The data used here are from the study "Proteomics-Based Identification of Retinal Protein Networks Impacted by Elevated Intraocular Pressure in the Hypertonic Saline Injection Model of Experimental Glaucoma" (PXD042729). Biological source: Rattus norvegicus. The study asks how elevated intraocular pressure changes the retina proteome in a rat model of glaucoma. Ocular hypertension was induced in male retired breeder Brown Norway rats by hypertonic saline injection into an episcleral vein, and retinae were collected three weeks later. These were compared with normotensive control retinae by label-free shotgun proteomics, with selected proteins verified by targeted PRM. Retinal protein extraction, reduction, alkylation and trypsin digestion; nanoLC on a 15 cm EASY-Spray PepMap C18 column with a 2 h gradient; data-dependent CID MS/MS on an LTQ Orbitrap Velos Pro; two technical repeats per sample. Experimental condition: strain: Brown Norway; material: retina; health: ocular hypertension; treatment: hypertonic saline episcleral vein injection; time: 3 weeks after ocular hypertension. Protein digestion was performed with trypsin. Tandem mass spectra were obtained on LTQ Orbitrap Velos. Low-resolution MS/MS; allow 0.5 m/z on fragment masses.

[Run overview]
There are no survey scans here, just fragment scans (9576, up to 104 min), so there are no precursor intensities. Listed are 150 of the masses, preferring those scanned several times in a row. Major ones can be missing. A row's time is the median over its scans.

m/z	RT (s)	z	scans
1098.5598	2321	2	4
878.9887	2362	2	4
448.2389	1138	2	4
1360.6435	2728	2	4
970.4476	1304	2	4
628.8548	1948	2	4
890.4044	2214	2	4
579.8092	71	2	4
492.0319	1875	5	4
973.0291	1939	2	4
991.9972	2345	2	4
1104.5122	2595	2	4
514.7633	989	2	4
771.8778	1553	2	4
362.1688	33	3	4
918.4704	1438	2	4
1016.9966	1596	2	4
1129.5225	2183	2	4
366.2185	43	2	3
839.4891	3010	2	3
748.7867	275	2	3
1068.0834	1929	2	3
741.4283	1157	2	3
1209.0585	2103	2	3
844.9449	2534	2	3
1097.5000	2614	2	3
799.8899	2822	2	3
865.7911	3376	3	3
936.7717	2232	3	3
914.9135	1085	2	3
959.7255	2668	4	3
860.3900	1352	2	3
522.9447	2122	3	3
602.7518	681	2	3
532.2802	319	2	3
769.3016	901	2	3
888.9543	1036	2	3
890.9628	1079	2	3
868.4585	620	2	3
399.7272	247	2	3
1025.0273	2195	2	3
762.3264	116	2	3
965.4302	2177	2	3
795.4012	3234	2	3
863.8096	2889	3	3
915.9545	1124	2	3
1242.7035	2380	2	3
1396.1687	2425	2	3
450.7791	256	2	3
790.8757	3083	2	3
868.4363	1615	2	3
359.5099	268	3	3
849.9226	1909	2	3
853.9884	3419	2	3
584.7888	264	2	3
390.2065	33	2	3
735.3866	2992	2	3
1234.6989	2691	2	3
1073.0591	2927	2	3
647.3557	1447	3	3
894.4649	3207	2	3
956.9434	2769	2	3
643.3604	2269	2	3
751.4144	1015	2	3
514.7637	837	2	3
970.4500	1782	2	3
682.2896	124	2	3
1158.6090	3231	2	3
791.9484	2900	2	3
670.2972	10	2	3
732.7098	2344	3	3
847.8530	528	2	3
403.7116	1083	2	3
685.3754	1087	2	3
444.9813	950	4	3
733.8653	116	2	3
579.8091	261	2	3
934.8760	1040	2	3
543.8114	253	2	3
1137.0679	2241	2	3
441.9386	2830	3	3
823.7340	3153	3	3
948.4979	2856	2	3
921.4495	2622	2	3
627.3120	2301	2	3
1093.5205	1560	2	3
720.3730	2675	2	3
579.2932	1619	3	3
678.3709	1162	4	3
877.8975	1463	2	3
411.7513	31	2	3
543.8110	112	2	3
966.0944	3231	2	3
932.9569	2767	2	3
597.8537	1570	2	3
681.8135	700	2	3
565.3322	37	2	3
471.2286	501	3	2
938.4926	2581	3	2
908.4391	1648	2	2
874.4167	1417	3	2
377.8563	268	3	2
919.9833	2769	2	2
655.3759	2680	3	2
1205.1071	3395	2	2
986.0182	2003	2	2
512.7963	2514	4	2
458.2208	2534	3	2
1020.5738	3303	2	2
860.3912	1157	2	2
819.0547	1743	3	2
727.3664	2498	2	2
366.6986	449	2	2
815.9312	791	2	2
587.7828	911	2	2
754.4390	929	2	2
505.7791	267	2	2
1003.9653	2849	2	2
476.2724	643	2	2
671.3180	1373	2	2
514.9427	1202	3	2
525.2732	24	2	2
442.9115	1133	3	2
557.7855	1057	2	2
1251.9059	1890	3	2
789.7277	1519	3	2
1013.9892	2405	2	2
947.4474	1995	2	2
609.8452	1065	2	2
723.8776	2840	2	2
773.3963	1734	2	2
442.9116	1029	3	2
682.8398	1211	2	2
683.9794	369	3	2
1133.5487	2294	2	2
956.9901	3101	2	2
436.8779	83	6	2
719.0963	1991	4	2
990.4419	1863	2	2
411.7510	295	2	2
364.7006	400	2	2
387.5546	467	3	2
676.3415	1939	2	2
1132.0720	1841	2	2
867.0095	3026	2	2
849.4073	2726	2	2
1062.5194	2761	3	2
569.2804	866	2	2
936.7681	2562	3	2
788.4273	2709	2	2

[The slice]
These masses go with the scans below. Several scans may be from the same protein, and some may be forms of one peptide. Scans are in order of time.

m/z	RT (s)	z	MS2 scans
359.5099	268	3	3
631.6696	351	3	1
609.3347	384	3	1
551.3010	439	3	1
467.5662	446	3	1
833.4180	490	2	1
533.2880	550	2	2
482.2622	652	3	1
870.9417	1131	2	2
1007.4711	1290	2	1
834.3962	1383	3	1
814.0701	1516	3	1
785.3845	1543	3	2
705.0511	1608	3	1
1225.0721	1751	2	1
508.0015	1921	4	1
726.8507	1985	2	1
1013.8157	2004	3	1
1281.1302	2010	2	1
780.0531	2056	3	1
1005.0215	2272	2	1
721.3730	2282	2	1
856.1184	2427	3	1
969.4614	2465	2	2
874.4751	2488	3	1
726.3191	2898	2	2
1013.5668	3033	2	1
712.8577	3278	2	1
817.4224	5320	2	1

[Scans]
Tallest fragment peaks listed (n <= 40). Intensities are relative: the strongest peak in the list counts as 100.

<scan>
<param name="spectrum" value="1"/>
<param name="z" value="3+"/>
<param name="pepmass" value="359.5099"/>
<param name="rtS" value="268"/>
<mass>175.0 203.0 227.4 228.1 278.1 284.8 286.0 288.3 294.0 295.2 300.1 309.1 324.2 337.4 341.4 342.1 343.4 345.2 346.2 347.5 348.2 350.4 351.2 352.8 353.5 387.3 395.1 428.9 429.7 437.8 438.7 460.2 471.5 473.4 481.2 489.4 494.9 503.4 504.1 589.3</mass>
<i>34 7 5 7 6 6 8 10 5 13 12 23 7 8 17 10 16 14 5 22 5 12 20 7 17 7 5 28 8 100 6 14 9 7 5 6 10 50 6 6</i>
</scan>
Ion assignments: 175.0: y_1 or a_2; 203.0: b_2; 309.1: y_5^2; 345.2: b_4; 428.9: y_8-H2O^2; 437.8: y_8^2; 460.2: b_5; 473.4: y_9^2
Proposed sequence: MAAADSVQQR
How sure: high, 90%
Protein: Serine and arginine repetitive matrix 1 (Srrm1, F7FND9)

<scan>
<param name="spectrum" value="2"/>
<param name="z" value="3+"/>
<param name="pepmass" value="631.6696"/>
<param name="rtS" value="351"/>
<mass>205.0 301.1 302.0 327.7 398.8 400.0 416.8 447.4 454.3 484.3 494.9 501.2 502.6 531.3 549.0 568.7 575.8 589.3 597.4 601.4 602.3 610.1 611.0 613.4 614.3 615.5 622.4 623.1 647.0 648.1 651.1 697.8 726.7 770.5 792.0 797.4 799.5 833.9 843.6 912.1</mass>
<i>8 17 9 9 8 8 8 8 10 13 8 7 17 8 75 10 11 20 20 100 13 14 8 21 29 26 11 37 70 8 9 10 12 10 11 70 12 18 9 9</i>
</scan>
Ion assignments: 301.1: y_6^2; 398.8: b_14^3; 447.4: y_4; 484.3: b_12^2; 549.0: b_13^2; 597.4: b_14^2; 601.4: y_6; 602.3: y_6 13C; 647.0: b_15^2; 797.4: y_8
Proposed sequence: VKKGGGGTGPGAEPVPGASNR
How sure: high, 90%
Protein: Protein unc-119 homolog A (Unc119, Q62885)

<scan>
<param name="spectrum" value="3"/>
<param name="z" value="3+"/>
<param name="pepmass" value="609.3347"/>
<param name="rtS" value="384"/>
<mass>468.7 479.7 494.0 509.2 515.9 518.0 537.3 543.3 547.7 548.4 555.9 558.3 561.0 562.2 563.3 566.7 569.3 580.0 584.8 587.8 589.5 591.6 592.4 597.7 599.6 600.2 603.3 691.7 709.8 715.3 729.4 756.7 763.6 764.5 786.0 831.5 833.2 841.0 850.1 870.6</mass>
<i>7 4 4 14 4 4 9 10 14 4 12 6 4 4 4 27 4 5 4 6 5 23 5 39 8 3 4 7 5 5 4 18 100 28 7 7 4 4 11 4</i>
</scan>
Ion assignments: 543.3: y_16^3; 558.3: y_11^2; 566.7: y_17^3; 756.7: b_16^2 or y_7; 763.6: y_15^2; 870.6: y_8
Proposed sequence: GAATPGQKGTSNATRIPAK
How sure: high, 90%
Protein: Microtubule-associated protein tau (Mapt, P19332)

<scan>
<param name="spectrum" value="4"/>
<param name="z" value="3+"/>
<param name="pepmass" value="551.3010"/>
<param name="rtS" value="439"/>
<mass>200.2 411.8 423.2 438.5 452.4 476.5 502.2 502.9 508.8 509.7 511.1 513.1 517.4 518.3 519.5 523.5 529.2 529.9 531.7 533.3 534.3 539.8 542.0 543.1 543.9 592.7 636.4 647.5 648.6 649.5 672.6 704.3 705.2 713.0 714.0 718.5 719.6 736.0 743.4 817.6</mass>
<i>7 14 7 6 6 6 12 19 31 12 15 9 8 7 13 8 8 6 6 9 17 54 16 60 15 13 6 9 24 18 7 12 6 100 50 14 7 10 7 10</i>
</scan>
Ion assignments: -
Proposed sequence: unknown

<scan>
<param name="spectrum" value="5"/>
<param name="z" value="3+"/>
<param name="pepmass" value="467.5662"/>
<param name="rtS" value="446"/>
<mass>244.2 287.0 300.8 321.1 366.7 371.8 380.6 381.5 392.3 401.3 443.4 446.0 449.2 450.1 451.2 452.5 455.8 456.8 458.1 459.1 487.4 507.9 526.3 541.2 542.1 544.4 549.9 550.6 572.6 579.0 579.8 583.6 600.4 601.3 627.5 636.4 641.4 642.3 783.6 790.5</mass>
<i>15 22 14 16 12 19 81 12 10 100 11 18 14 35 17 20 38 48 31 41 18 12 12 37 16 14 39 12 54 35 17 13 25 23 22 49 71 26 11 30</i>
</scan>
Ion assignments: 244.2: y_2; 300.8: b_6^2; 321.1: y_7^2; 371.8: b_7-H2O^2; 380.6: b_7^2; 401.3: y_8^2; 458.1: y_9^2; 487.4: b_5; 526.3: y_6; 600.4: b_6; 641.4: y_7; 642.3: y_7 13C
Proposed sequence: KAGTEIC[Carbamidomethyl]N[Deamidated]GGPAPK
How sure: very high, 98%
Protein: Phosphodiesterase (Pde6b, A6KPF9)

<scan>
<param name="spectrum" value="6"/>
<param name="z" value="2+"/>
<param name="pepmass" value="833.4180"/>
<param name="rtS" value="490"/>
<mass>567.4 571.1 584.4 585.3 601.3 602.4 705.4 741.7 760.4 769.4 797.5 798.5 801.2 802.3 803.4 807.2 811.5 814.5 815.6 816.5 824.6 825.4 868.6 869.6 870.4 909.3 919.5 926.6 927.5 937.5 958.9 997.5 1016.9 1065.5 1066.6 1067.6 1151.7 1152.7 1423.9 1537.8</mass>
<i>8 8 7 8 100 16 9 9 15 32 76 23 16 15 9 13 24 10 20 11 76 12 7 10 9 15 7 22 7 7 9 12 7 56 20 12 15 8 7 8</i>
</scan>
Ion assignments: 567.4: y_12-H2O^2; 601.3: y_6; 602.4: y_6 13C; 769.4: y_18^2; 797.5: y_8; 798.5: y_8 13C; 824.6: p-H2O^2; 869.6: b_11; 926.6: y_9; 927.5: y_9 13C; 997.5: y_10; 1065.5: b_13; 1066.6: b_13 13C; 1151.7: y_12; 1152.7: y_12 13C; 1423.9: y_16; 1537.8: y_18
Proposed sequence: KGGGGTGPGAEPVPGASNR
How sure: high, 90%
Protein: Protein unc-119 homolog A (Unc119, Q62885)

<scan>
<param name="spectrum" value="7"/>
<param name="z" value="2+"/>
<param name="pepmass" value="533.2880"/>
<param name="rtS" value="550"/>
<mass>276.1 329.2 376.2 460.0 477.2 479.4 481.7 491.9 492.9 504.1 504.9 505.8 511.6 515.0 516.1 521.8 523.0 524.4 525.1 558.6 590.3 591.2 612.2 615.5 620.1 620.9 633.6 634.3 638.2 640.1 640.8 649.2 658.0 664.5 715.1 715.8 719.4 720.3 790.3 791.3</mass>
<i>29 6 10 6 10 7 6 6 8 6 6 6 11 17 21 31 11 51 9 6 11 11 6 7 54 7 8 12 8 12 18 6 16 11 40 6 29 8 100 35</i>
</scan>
Ion assignments: 276.1: b_2; 329.2: b_3-H2O; 376.2: y_3; 477.2: y_4; 524.4: p-H2O^2; 590.3: y_5; 719.4: y_6; 720.3: y_6 13C; 790.3: y_7; 791.3: y_7 13C
Proposed sequence: FKAELTNSR
How sure: very high, 99%
Protein: Interphotoreceptor matrix proteoglycan 1 (Impg1, Q9ET62)

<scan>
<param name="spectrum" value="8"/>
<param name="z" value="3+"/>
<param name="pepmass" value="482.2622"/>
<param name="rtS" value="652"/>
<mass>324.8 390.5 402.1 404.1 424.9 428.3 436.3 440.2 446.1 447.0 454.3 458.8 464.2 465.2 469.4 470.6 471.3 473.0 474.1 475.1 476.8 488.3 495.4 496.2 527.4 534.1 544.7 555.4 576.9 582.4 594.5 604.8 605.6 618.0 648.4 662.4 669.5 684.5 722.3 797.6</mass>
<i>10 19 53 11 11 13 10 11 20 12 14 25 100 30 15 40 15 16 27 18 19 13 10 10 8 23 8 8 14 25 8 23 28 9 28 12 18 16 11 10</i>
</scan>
Ion assignments: 446.1: y_7^2; 470.6: b_8-H2O^2; 488.3: y_4; 495.4: y_8^2; 527.4: a_5; 555.4: b_5; 648.4: y_5; 669.5: b_6; 797.6: b_7
Proposed sequence: RGLEVNKC[Carbamidomethyl]EIAR
How sure: low, 50%
Protein: Coronin-1A (Coro1a, Q91ZN1), if the peptide is right

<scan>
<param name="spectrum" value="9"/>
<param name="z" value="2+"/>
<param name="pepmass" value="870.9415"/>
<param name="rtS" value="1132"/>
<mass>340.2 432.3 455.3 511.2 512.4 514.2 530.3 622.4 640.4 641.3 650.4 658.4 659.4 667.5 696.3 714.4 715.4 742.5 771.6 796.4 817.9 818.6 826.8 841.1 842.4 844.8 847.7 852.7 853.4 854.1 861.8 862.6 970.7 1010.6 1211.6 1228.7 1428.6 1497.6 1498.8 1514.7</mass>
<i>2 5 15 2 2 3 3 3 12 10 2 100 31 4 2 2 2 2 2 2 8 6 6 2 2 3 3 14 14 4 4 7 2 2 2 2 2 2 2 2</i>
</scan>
Ion assignments: 512.4: b_5-NH3; 514.2: y_5; 640.4: b_6-H2O; 658.4: b_6; 659.4: b_6 13C; 714.4: y_7; 817.9: b_15-NH3^2 or b_15-H2O^2; 842.4: y_8; 1010.6: b_9-NH3; 1497.6: b_14-NH3; 1498.8: b_14-NH3 13C; 1514.7: b_14
Proposed sequence: QALSEEIKKAEGTEHA
How sure: very high, 99%
Protein: Guanylate kinase (Guk1, A6HEY0)

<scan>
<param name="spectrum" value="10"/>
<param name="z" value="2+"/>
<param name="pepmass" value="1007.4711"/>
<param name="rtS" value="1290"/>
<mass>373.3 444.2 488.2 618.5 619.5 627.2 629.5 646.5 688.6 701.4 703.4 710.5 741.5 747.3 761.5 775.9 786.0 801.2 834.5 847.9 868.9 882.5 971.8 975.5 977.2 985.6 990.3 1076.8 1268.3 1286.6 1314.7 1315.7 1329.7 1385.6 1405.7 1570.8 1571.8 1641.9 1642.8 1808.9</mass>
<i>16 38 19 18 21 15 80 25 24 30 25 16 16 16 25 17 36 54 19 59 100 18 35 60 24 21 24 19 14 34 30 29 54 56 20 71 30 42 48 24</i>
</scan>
Ion assignments: 373.3: y_4; 444.2: y_5; 629.5: y_7 or b_6; 710.5: b_7-H2O; 786.0: b_16^2; 1286.6: y_14; 1314.7: b_13; 1315.7: b_13 13C; 1385.6: y_15; 1570.8: b_16; 1571.8: b_16 13C; 1641.9: b_17; 1642.8: b_17 13C
Proposed sequence: LGKSN[Deamidated]QVEAEAADAGQAPEAG
How sure: low, 50%
Next best: LGKSNQ[Deamidated]VEAEAADAGQAPEAG (very low, 25%)
The peaks do not settle the modification site.
Protein: Peripherin-2 (Prph2, P17438), if the peptide is right

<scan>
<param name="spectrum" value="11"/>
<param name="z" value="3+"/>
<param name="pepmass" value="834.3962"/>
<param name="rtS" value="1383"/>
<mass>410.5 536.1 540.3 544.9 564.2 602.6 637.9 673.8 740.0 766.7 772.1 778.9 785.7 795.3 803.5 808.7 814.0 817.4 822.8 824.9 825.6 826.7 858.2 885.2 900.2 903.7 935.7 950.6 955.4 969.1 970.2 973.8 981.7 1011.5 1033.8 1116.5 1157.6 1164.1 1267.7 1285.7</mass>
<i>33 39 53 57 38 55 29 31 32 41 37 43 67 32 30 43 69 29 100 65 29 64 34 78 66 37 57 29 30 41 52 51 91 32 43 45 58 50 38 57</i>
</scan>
Ion assignments: 540.3: y_4 or b_6; 544.9: b_11^2; 673.8: b_14^2; 825.6: y_7; 900.2: y_17^2; 981.7: y_18^2 or b_20^2; 1164.1: b_23^2; 1285.7: y_11
Proposed sequence: GTGARPYTGKVGAEDTDGIDMAYR
How sure: high, 90%
Protein: Alanine--tRNA ligase, cytoplasmic (Aars1, P50475)

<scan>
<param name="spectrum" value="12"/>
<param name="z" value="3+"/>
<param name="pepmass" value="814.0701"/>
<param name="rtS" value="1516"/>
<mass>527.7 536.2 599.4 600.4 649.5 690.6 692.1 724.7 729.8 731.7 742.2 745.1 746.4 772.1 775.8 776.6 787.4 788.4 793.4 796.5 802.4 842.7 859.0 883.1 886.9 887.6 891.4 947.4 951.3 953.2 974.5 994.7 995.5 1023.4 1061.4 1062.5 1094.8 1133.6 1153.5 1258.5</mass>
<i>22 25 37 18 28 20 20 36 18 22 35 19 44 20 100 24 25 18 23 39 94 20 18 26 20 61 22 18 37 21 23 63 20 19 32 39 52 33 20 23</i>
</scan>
Ion assignments: 690.6: b_13^2; 746.4: y_6; 775.8: y_21^3; 886.9: y_16^2; 891.4: b_17^2; 951.3: b_9 or y_17^2; 974.5: y_8; 994.7: y_18^2; 1061.4: y_9; 1094.8: y_20^2; 1133.6: b_21^2; 1153.5: b_11
Proposed sequence: DHAESKGPESDLLSLDSNKIER
How sure: high, 90%
Protein: Interphotoreceptor matrix proteoglycan 1 (Impg1, Q9ET62)

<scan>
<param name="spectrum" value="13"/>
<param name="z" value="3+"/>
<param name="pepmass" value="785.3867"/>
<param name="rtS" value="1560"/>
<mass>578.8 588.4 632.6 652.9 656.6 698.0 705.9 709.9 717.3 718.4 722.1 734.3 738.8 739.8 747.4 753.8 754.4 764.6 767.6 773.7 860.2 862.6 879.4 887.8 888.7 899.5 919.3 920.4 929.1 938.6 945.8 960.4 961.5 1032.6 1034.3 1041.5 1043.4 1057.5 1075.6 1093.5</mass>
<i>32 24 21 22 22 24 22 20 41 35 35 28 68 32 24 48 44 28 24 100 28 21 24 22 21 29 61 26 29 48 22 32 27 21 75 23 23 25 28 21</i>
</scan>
Ion assignments: 588.4: b_10^2; 652.9: b_11-H2O^2; 698.0: y_12^2; 734.3: y_6; 919.3: y_8; 920.4: y_8 13C; 960.4: b_8; 1032.6: y_9; 1034.3: b_18^2; 1057.5: b_9-NH3
Proposed sequence: LGQYRNEVNTM[Oxidation]LGQSTEELR
How sure: high, 90%
Protein: Apolipoprotein E (Apoe, P02650)

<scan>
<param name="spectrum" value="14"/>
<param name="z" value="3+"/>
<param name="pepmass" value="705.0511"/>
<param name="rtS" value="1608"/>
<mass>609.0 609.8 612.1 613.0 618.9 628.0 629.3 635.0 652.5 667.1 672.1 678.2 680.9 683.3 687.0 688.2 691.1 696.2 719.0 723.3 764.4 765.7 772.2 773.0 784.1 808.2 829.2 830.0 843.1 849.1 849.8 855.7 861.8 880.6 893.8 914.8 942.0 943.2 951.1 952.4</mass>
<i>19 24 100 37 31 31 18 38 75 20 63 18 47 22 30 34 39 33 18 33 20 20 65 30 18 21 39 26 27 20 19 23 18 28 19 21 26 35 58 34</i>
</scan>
Ion assignments: 652.5: y_5; 687.0: y_11^2; 772.2: y_13^2; 855.7: b_15^2; 893.8: y_15^2; 951.1: y_16^2
Proposed sequence: VIDKDGIHNLENITFTKR
How sure: very high, 99%
Protein: Proteasome subunit beta type-2 (Psmb2, P40307)

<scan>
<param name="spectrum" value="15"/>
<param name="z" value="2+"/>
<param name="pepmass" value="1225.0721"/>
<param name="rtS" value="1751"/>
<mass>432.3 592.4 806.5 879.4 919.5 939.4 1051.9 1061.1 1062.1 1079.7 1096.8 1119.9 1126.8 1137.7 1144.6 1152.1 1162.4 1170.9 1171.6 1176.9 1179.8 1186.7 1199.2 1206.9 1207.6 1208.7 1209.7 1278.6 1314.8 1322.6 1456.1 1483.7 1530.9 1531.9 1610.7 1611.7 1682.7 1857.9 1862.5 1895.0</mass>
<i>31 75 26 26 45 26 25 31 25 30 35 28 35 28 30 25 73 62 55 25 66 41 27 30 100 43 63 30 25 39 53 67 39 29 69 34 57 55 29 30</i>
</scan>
Ion assignments: 432.3: y_4; 592.4: y_5; 806.5: y_7; 879.4: b_9-NH3; 919.5: y_8; 1061.1: y_20^2; 1079.7: y_9; 1152.1: y_22-H2O^2; 1322.6: y_12; 1610.7: y_15; 1611.7: y_15 13C; 1857.9: b_18; 1895.0: y_18
Proposed sequence: KLSPENVAGAC[Carbamidomethyl]EGGC[Carbamidomethyl]LVDC[Carbamidomethyl]GSLR
How sure: high, 90%
Protein: Phosphodiesterase (Pde6b, A6KPF9)

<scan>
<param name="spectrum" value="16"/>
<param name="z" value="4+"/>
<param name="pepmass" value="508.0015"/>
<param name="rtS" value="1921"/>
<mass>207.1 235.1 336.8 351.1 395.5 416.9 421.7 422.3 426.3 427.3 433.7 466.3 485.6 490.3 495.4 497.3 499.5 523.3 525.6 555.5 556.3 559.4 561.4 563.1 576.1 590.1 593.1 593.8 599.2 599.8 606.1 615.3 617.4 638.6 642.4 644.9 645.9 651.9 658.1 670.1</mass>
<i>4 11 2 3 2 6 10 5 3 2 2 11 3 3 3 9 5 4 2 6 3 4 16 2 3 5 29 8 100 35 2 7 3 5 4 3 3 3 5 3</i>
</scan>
Ion assignments: 207.1: a_2; 235.1: b_2; 421.7: y_6^2; 466.3: y_11^3; 561.4: y_14^3; 593.1: y_15-H2O^3; 599.2: y_15^3 or y_9^2
Proposed sequence: SFLDGNPTFAHQYFEKK
How sure: very high, 99%
Protein: Phosphodiesterase (Pde6b, A6KPF9)

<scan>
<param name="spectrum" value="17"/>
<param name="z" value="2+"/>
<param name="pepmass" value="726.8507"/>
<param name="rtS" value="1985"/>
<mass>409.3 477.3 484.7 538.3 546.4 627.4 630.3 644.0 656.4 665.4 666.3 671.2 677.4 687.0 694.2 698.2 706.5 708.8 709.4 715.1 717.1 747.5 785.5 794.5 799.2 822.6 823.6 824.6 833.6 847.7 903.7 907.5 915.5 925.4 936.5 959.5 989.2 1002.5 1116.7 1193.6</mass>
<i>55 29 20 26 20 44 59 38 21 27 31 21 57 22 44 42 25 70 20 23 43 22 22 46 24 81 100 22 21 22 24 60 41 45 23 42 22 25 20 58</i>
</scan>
Ion assignments: 409.3: y_3; 538.3: y_4; 630.3: b_5; 677.4: y_10^2; 823.6: y_6; 824.6: y_6 13C; 915.5: b_7; 936.5: y_7; 1193.6: y_9
Proposed sequence: VC[Carbamidomethyl]QEIVWEAYR
How sure: very high, 99%
Protein: Interphotoreceptor matrix proteoglycan 1 (Impg1, Q9ET62)

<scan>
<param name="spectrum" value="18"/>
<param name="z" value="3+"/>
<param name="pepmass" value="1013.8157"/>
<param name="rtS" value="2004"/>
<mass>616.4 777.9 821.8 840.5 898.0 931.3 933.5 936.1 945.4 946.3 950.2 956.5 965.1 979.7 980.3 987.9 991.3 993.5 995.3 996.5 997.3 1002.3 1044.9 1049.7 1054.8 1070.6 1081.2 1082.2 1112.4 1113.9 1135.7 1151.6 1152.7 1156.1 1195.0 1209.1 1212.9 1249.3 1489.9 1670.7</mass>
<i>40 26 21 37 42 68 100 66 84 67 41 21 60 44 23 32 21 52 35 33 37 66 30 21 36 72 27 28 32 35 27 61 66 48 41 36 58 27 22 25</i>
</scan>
Ion assignments: 616.4: y_5; 931.3: y_25^3; 933.5: y_8; 945.4: y_17^2; 965.1: y_26^3; 1002.3: y_18^2; 1044.9: b_19-H2O^2; 1070.6: y_9; 1151.6: b_10; 1212.9: b_22^2; 1489.9: b_14
Proposed sequence: FTSQDLSTRDPLGAYSETHSDDITQVR
How sure: low, 60%
Protein: WD repeat-containing protein 89 (Wdr89, Q5FVP5), if the peptide is right

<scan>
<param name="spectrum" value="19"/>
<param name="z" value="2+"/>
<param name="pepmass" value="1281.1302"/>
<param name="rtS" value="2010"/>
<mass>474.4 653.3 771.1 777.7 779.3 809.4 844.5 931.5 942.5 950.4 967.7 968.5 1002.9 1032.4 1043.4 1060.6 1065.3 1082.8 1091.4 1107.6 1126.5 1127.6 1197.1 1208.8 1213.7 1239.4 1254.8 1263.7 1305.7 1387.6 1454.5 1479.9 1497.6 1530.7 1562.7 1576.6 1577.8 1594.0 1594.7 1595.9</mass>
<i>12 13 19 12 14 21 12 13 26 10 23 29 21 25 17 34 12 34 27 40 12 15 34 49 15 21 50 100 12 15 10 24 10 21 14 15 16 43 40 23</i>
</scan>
Ion assignments: 950.4: b_9-H2O; 968.5: b_9; 1043.4: y_19^2; 1065.3: b_10-H2O or y_10; 1107.6: y_20^2; 1126.5: b_21^2; 1239.4: b_11; 1305.7: y_12-NH3; 1479.9: b_13-NH3; 1594.0: y_14
Proposed sequence: YLAEFATGN[Deamidated]DRKEAAENSLVAYK
How sure: very low, 30%
Next best: YLAEFATGNDR[Deamidated]KEAAENSLVAYK (very low, 5%)
The peaks do not settle the modification site.
Protein: 14-3-3 protein epsilon (Ywhae, P62260), if the peptide is right

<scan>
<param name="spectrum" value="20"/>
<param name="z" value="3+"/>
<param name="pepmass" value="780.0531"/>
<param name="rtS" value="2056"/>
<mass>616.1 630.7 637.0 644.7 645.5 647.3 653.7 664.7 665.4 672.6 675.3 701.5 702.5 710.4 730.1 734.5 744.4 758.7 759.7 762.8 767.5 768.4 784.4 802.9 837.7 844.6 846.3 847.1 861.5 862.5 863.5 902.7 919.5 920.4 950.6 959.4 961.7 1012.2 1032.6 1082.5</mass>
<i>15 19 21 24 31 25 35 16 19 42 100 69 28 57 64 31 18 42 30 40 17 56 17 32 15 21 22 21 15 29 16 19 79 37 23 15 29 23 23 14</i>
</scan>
Relative to scan 13, the neutral mass is about 16.00 Da lighter. Shared peaks include scan 13's y_6, y_8 and y_9.
Ion assignments: 647.3: y_5; 653.7: b_11^2; 710.4: b_12^2; 734.5: y_6; 802.9: b_14^2; 862.5: y_7; 863.5: y_7 13C; 919.5: y_8; 920.4: y_8 13C; 961.7: b_17^2; 1032.6: y_9; 1082.5: b_19^2
Proposed sequence: LGQYRNEVNTMLGQSTEELR
How sure: high, 90%
Protein: Apolipoprotein E (Apoe, P02650)

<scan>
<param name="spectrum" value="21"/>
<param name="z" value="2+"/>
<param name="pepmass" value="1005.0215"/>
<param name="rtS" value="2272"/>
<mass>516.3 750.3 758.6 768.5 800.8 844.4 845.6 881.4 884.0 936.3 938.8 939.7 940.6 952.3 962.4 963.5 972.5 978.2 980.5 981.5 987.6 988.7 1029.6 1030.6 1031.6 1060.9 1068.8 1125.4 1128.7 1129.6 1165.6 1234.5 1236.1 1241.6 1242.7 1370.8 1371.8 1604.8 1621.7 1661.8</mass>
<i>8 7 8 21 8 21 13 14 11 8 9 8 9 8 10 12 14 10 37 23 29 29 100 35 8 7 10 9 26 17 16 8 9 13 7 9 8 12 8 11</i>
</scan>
Ion assignments: 516.3: y_4; 750.3: b_6-H2O; 844.4: y_7; 845.6: y_7 13C; 881.4: b_7; 962.4: b_8-H2O; 963.5: b_8-NH3; 972.5: y_8; 980.5: b_8; 981.5: b_8 13C; 1029.6: y_9; 1030.6: y_9 13C; 1128.7: y_10; 1129.6: y_10 13C; 1165.6: b_10; 1234.5: b_11-H2O; 1241.6: y_11; 1242.7: y_11 13C; 1370.8: y_12; 1371.8: y_12 13C; 1604.8: b_14-NH3; 1621.7: b_14; 1661.8: y_14
Proposed sequence: SPYYQELVGQSQLQLQK
How sure: very high, 99%
Protein: Interphotoreceptor matrix proteoglycan 1 (Impg1, Q9ET62)

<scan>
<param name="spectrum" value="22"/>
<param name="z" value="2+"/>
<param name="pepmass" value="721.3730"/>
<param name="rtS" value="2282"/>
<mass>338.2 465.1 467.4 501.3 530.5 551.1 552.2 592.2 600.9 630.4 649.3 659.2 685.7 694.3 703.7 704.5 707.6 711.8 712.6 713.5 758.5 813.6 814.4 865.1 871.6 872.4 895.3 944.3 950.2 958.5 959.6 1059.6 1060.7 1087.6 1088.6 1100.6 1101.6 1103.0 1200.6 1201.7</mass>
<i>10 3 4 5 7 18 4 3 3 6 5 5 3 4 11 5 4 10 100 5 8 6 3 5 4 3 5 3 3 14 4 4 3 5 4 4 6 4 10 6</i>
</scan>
Ion assignments: 338.2: y_2; 467.4: b_4-NH3; 501.3: y_3; 600.9: y_9^2; 630.4: y_4; 712.6: p-H2O^2; 758.5: y_5; 871.6: y_6; 872.4: y_6 13C; 958.5: y_7; 959.6: y_7 13C; 1200.6: y_9; 1201.7: y_9 13C
Proposed sequence: QILESLQEYYR
How sure: very high, 99%
Protein: Interphotoreceptor matrix proteoglycan 1 (Impg1, Q9ET62)

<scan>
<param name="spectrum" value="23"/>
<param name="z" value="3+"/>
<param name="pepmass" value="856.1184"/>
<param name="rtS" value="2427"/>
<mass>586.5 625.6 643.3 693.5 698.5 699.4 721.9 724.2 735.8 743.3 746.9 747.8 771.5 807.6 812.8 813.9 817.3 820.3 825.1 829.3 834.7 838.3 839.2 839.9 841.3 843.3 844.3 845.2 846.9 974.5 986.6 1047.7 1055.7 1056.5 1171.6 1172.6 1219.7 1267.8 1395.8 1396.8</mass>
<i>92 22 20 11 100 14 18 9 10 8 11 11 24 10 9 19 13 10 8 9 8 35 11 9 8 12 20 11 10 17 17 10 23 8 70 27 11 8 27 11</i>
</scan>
Ion assignments: 586.5: y_10^2; 625.6: b_11-H2O^2; 698.5: b_12^2; 743.3: y_13^2; 746.9: b_13^2; 986.6: y_17^2; 1171.6: y_10; 1172.6: y_10 13C; 1219.7: y_21^2; 1267.8: b_11; 1395.8: b_12; 1396.8: b_12 13C
Proposed sequence: KTDLHPIYISVQPPSMDVLEQR
How sure: high, 90%
Protein: Guanylate kinase (Guk1, A6HEY0)

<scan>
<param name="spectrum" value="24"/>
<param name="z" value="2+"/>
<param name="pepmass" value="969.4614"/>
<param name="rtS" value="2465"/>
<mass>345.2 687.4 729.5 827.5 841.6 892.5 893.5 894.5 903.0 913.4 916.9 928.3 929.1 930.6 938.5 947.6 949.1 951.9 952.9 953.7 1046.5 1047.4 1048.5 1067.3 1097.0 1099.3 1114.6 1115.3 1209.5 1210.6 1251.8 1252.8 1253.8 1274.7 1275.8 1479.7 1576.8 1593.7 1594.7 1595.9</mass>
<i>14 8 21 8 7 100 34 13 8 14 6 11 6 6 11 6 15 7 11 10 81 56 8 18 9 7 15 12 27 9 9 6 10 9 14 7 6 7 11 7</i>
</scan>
Ion assignments: 345.2: y_3; 687.4: y_6; 729.5: b_7; 892.5: b_8; 893.5: b_8 13C; 903.0: b_16^2; 1046.5: y_9; 1047.4: y_9 13C; 1209.5: y_10; 1210.6: y_10 13C; 1251.8: b_11; 1252.8: b_11 13C; 1479.7: b_13; 1576.8: b_14-NH3; 1593.7: b_14
Proposed sequence: GVTTKELYPDFDLNPND
How sure: high, 90%
Protein: DNA repair protein SWI5 homolog (Swi5, Q63ZV7)

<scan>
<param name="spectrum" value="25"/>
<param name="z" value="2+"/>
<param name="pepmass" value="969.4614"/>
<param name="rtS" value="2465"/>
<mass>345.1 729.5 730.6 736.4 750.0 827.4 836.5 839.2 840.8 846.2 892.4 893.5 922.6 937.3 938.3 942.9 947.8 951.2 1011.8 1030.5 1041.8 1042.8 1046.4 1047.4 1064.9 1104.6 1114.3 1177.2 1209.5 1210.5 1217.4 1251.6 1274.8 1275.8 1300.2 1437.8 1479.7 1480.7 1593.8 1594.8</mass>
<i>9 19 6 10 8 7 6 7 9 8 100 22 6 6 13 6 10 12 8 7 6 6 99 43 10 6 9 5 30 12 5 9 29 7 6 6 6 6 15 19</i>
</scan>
Same precursor as scan 24 and at about the same time. Shared peaks include that scan's b_7, b_8, b_11, b_13, b_14, y_3, y_9 and y_10.
Ion assignments: 345.1: y_3; 729.5: b_7; 730.6: b_7 13C; 840.8: y_14^2; 892.4: b_8; 893.5: b_8 13C; 1046.4: y_9; 1047.4: y_9 13C; 1104.6: b_10; 1209.5: y_10; 1210.5: y_10 13C; 1251.6: b_11; 1479.7: b_13; 1480.7: b_13 13C; 1593.8: b_14
Proposed sequence: GVTTKELYPDFDLNPND
How sure: very high, 99%
Protein: DNA repair protein SWI5 homolog (Swi5, Q63ZV7)

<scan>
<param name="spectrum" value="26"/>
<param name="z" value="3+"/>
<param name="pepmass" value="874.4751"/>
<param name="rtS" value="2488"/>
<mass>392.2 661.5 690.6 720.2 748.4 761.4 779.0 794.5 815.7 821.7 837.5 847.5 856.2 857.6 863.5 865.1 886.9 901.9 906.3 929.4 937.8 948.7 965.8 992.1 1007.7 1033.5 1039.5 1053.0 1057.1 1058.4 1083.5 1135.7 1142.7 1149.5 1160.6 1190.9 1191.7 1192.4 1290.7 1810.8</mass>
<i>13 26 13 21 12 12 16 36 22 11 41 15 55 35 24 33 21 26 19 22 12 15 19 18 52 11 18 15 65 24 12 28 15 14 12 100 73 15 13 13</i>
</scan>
Ion assignments: 392.2: b_4-H2O; 761.4: y_6; 794.5: b_16^2; 837.5: y_16^2; 886.9: b_18-H2O^2 or b_18-NH3^2; 901.9: y_17^2; 929.4: y_8-H2O; 948.7: b_9; 1007.7: y_19^2; 1039.5: b_21^2; 1057.1: y_20^2; 1135.7: y_10; 1190.9: y_23^2
Proposed sequence: QLPAVVVLKPGGDVLTSDATDEIQR
How sure: high, 90%
Protein: Nucleoredoxin-like 1 (Nxnl1, A0A0G2K4X6)

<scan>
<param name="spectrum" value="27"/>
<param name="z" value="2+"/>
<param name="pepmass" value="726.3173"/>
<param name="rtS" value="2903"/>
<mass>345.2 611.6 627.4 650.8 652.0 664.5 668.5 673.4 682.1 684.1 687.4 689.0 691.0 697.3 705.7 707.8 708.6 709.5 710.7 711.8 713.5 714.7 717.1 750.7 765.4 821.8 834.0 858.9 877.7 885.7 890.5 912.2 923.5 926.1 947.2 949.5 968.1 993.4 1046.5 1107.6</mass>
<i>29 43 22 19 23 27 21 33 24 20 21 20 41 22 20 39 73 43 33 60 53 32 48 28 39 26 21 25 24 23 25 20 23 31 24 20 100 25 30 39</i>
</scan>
Relative to scan 24, the neutral mass is about 486.29 Da lighter. Shared peaks include scan 24's y_3, y_6 and y_9. Shifted by that mass: scan 24's b_11 to 765.4 (b_6 here), b_13 to 993.4 (b_8 here), b_14 to 1107.6 (b_9 here).
Ion assignments: 345.2: y_3; 687.4: y_6; 717.1: p-H2O^2; 765.4: b_6; 949.5: y_8; 993.4: b_8; 1046.5: y_9; 1107.6: b_9
Proposed sequence: ELYPDFDLNPND
How sure: high, 95%
Protein: DNA repair protein SWI5 homolog (Swi5, Q63ZV7)

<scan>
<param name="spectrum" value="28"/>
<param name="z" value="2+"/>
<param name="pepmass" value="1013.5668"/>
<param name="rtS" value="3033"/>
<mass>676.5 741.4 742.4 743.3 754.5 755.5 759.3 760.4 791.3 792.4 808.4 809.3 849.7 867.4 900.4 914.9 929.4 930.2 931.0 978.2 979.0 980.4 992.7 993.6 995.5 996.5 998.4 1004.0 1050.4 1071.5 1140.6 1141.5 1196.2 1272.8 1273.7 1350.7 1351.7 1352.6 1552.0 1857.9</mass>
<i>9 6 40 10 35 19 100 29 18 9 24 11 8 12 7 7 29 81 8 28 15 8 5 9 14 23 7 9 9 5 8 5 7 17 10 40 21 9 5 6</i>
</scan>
Ion assignments: 676.5: b_7; 754.5: y_8; 849.7: y_9-H2O; 867.4: y_9; 929.4: y_18^2; 978.2: y_19^2; 980.4: y_10; 1140.6: y_11; 1272.8: b_12; 1273.7: b_12 13C; 1350.7: y_13; 1857.9: y_18
Proposed sequence: APPPLSLPLC[Carbamidomethyl]ILPPGSGSPR
How sure: high, 90%
Protein: Uncharacterized protein RGD1306215_predicted (Paxx, A6JT64)

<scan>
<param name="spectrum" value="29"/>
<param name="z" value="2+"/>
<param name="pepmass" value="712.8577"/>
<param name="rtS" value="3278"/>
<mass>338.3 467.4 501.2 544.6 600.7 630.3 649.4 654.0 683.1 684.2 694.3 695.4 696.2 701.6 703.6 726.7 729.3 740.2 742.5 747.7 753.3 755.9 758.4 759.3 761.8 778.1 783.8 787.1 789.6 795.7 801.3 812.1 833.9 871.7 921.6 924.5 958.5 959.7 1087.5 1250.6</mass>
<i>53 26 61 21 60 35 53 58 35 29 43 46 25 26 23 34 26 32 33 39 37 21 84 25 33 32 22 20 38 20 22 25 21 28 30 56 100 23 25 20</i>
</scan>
Against scan 22, the neutral mass is about 17.03 Da lighter. The peaks in common include that scan's y_3, y_4, y_5, y_7 and y_9^2.
Ion assignments: 338.3: y_2 or b_3; 467.4: b_4; 501.2: y_3; 544.6: y_8^2; 600.7: y_9^2; 630.3: y_4; 649.4: b_6-H2O; 758.4: y_5; 759.3: y_5 13C; 924.5: b_8; 958.5: y_7; 1087.5: y_8; 1250.6: b_10
Proposed sequence: [Gln->pyro-Glu]-QILESLQEYYR
How sure: very high, 99%
Protein: Interphotoreceptor matrix proteoglycan 1 (Impg1, Q9ET62)

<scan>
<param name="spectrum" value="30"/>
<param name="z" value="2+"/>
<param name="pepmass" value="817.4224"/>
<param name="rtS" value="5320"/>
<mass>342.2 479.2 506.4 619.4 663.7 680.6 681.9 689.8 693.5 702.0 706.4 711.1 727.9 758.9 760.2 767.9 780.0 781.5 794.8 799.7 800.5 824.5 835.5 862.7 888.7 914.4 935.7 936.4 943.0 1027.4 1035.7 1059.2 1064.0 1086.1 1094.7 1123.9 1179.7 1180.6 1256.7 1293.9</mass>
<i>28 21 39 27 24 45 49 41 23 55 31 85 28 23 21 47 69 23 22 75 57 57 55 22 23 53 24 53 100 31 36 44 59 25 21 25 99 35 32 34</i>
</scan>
Ion assignments: -
Proposed sequence: unassigned

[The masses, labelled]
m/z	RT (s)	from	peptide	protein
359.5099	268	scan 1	MAAADSVQQR	Srrm1
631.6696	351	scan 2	VKKGGGGTGPGAEPVPGASNR	Unc119
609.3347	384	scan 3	GAATPGQKGTSNATRIPAK	Mapt
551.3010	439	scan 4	no label	-
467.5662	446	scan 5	KAGTEIC[Carbamidomethyl]N[Deamidated]GGPAPK	Pde6b
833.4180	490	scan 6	KGGGGTGPGAEPVPGASNR	Unc119
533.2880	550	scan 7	FKAELTNSR	Impg1
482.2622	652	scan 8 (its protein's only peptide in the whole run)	RGLEVNKC[Carbamidomethyl]EIAR (uncertain)	Coro1a, if the peptide is right (rests on one peptide)
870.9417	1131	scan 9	QALSEEIKKAEGTEHA	Guk1
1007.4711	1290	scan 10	LGKSN[Deamidated]QVEAEAADAGQAPEAG (uncertain)	Prph2, if the peptide is right
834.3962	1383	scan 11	GTGARPYTGKVGAEDTDGIDMAYR	Aars1
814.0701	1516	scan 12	DHAESKGPESDLLSLDSNKIER	Impg1
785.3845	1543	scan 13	LGQYRNEVNTM[Oxidation]LGQSTEELR	Apoe
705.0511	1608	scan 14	VIDKDGIHNLENITFTKR	Psmb2
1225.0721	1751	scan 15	KLSPENVAGAC[Carbamidomethyl]EGGC[Carbamidomethyl]LVDC[Carbamidomethyl]GSLR	Pde6b
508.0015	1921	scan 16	SFLDGNPTFAHQYFEKK	Pde6b
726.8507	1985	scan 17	VC[Carbamidomethyl]QEIVWEAYR	Impg1
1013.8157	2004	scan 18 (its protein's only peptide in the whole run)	FTSQDLSTRDPLGAYSETHSDDITQVR (uncertain)	Wdr89, if the peptide is right (rests on one peptide)
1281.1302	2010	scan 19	YLAEFATGN[Deamidated]DRKEAAENSLVAYK (only a guess)	Ywhae, if the peptide is right
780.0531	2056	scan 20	LGQYRNEVNTMLGQSTEELR	Apoe
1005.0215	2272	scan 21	SPYYQELVGQSQLQLQK	Impg1
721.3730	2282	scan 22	QILESLQEYYR	Impg1
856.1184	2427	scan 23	KTDLHPIYISVQPPSMDVLEQR	Guk1
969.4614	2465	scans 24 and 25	GVTTKELYPDFDLNPND	Swi5
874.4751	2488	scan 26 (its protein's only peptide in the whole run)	QLPAVVVLKPGGDVLTSDATDEIQR	Nxnl1 (rests on one peptide)
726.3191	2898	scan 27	ELYPDFDLNPND	Swi5
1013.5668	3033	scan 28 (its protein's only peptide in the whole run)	APPPLSLPLC[Carbamidomethyl]ILPPGSGSPR	Paxx (rests on one peptide)
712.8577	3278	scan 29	[Gln->pyro-Glu]-QILESLQEYYR	Impg1
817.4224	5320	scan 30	no label	-

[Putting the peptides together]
- Scans 2 and 6: 2 peptides of Protein unc-119 homolog A (Unc119, Q62885). These scans cover residues 3-23 of its 240 residues.
- Scans 5, 15 and 16: 3 peptides of Phosphodiesterase (Pde6b, A6KPF9). These scans cover residues 10-48 and 836-849 of its 856 residues.
- Scans 7, 12, 17, 21, 22 and 29: 5 peptides of Interphotoreceptor matrix proteoglycan 1 (Impg1, Q9ET62). These scans cover residues 87-97, 100-110, 253-278 and 317-338 of its 798 residues.
- Scans 9 and 23: 2 peptides of Guanylate kinase (Guk1, A6HEY0). These scans cover residues 133-154 and 204-219 of its 219 residues.
- Scans 24, 25 and 27: 2 peptides of DNA repair protein SWI5 homolog (Swi5, Q63ZV7). These scans cover residues 73-89 of its 89 residues.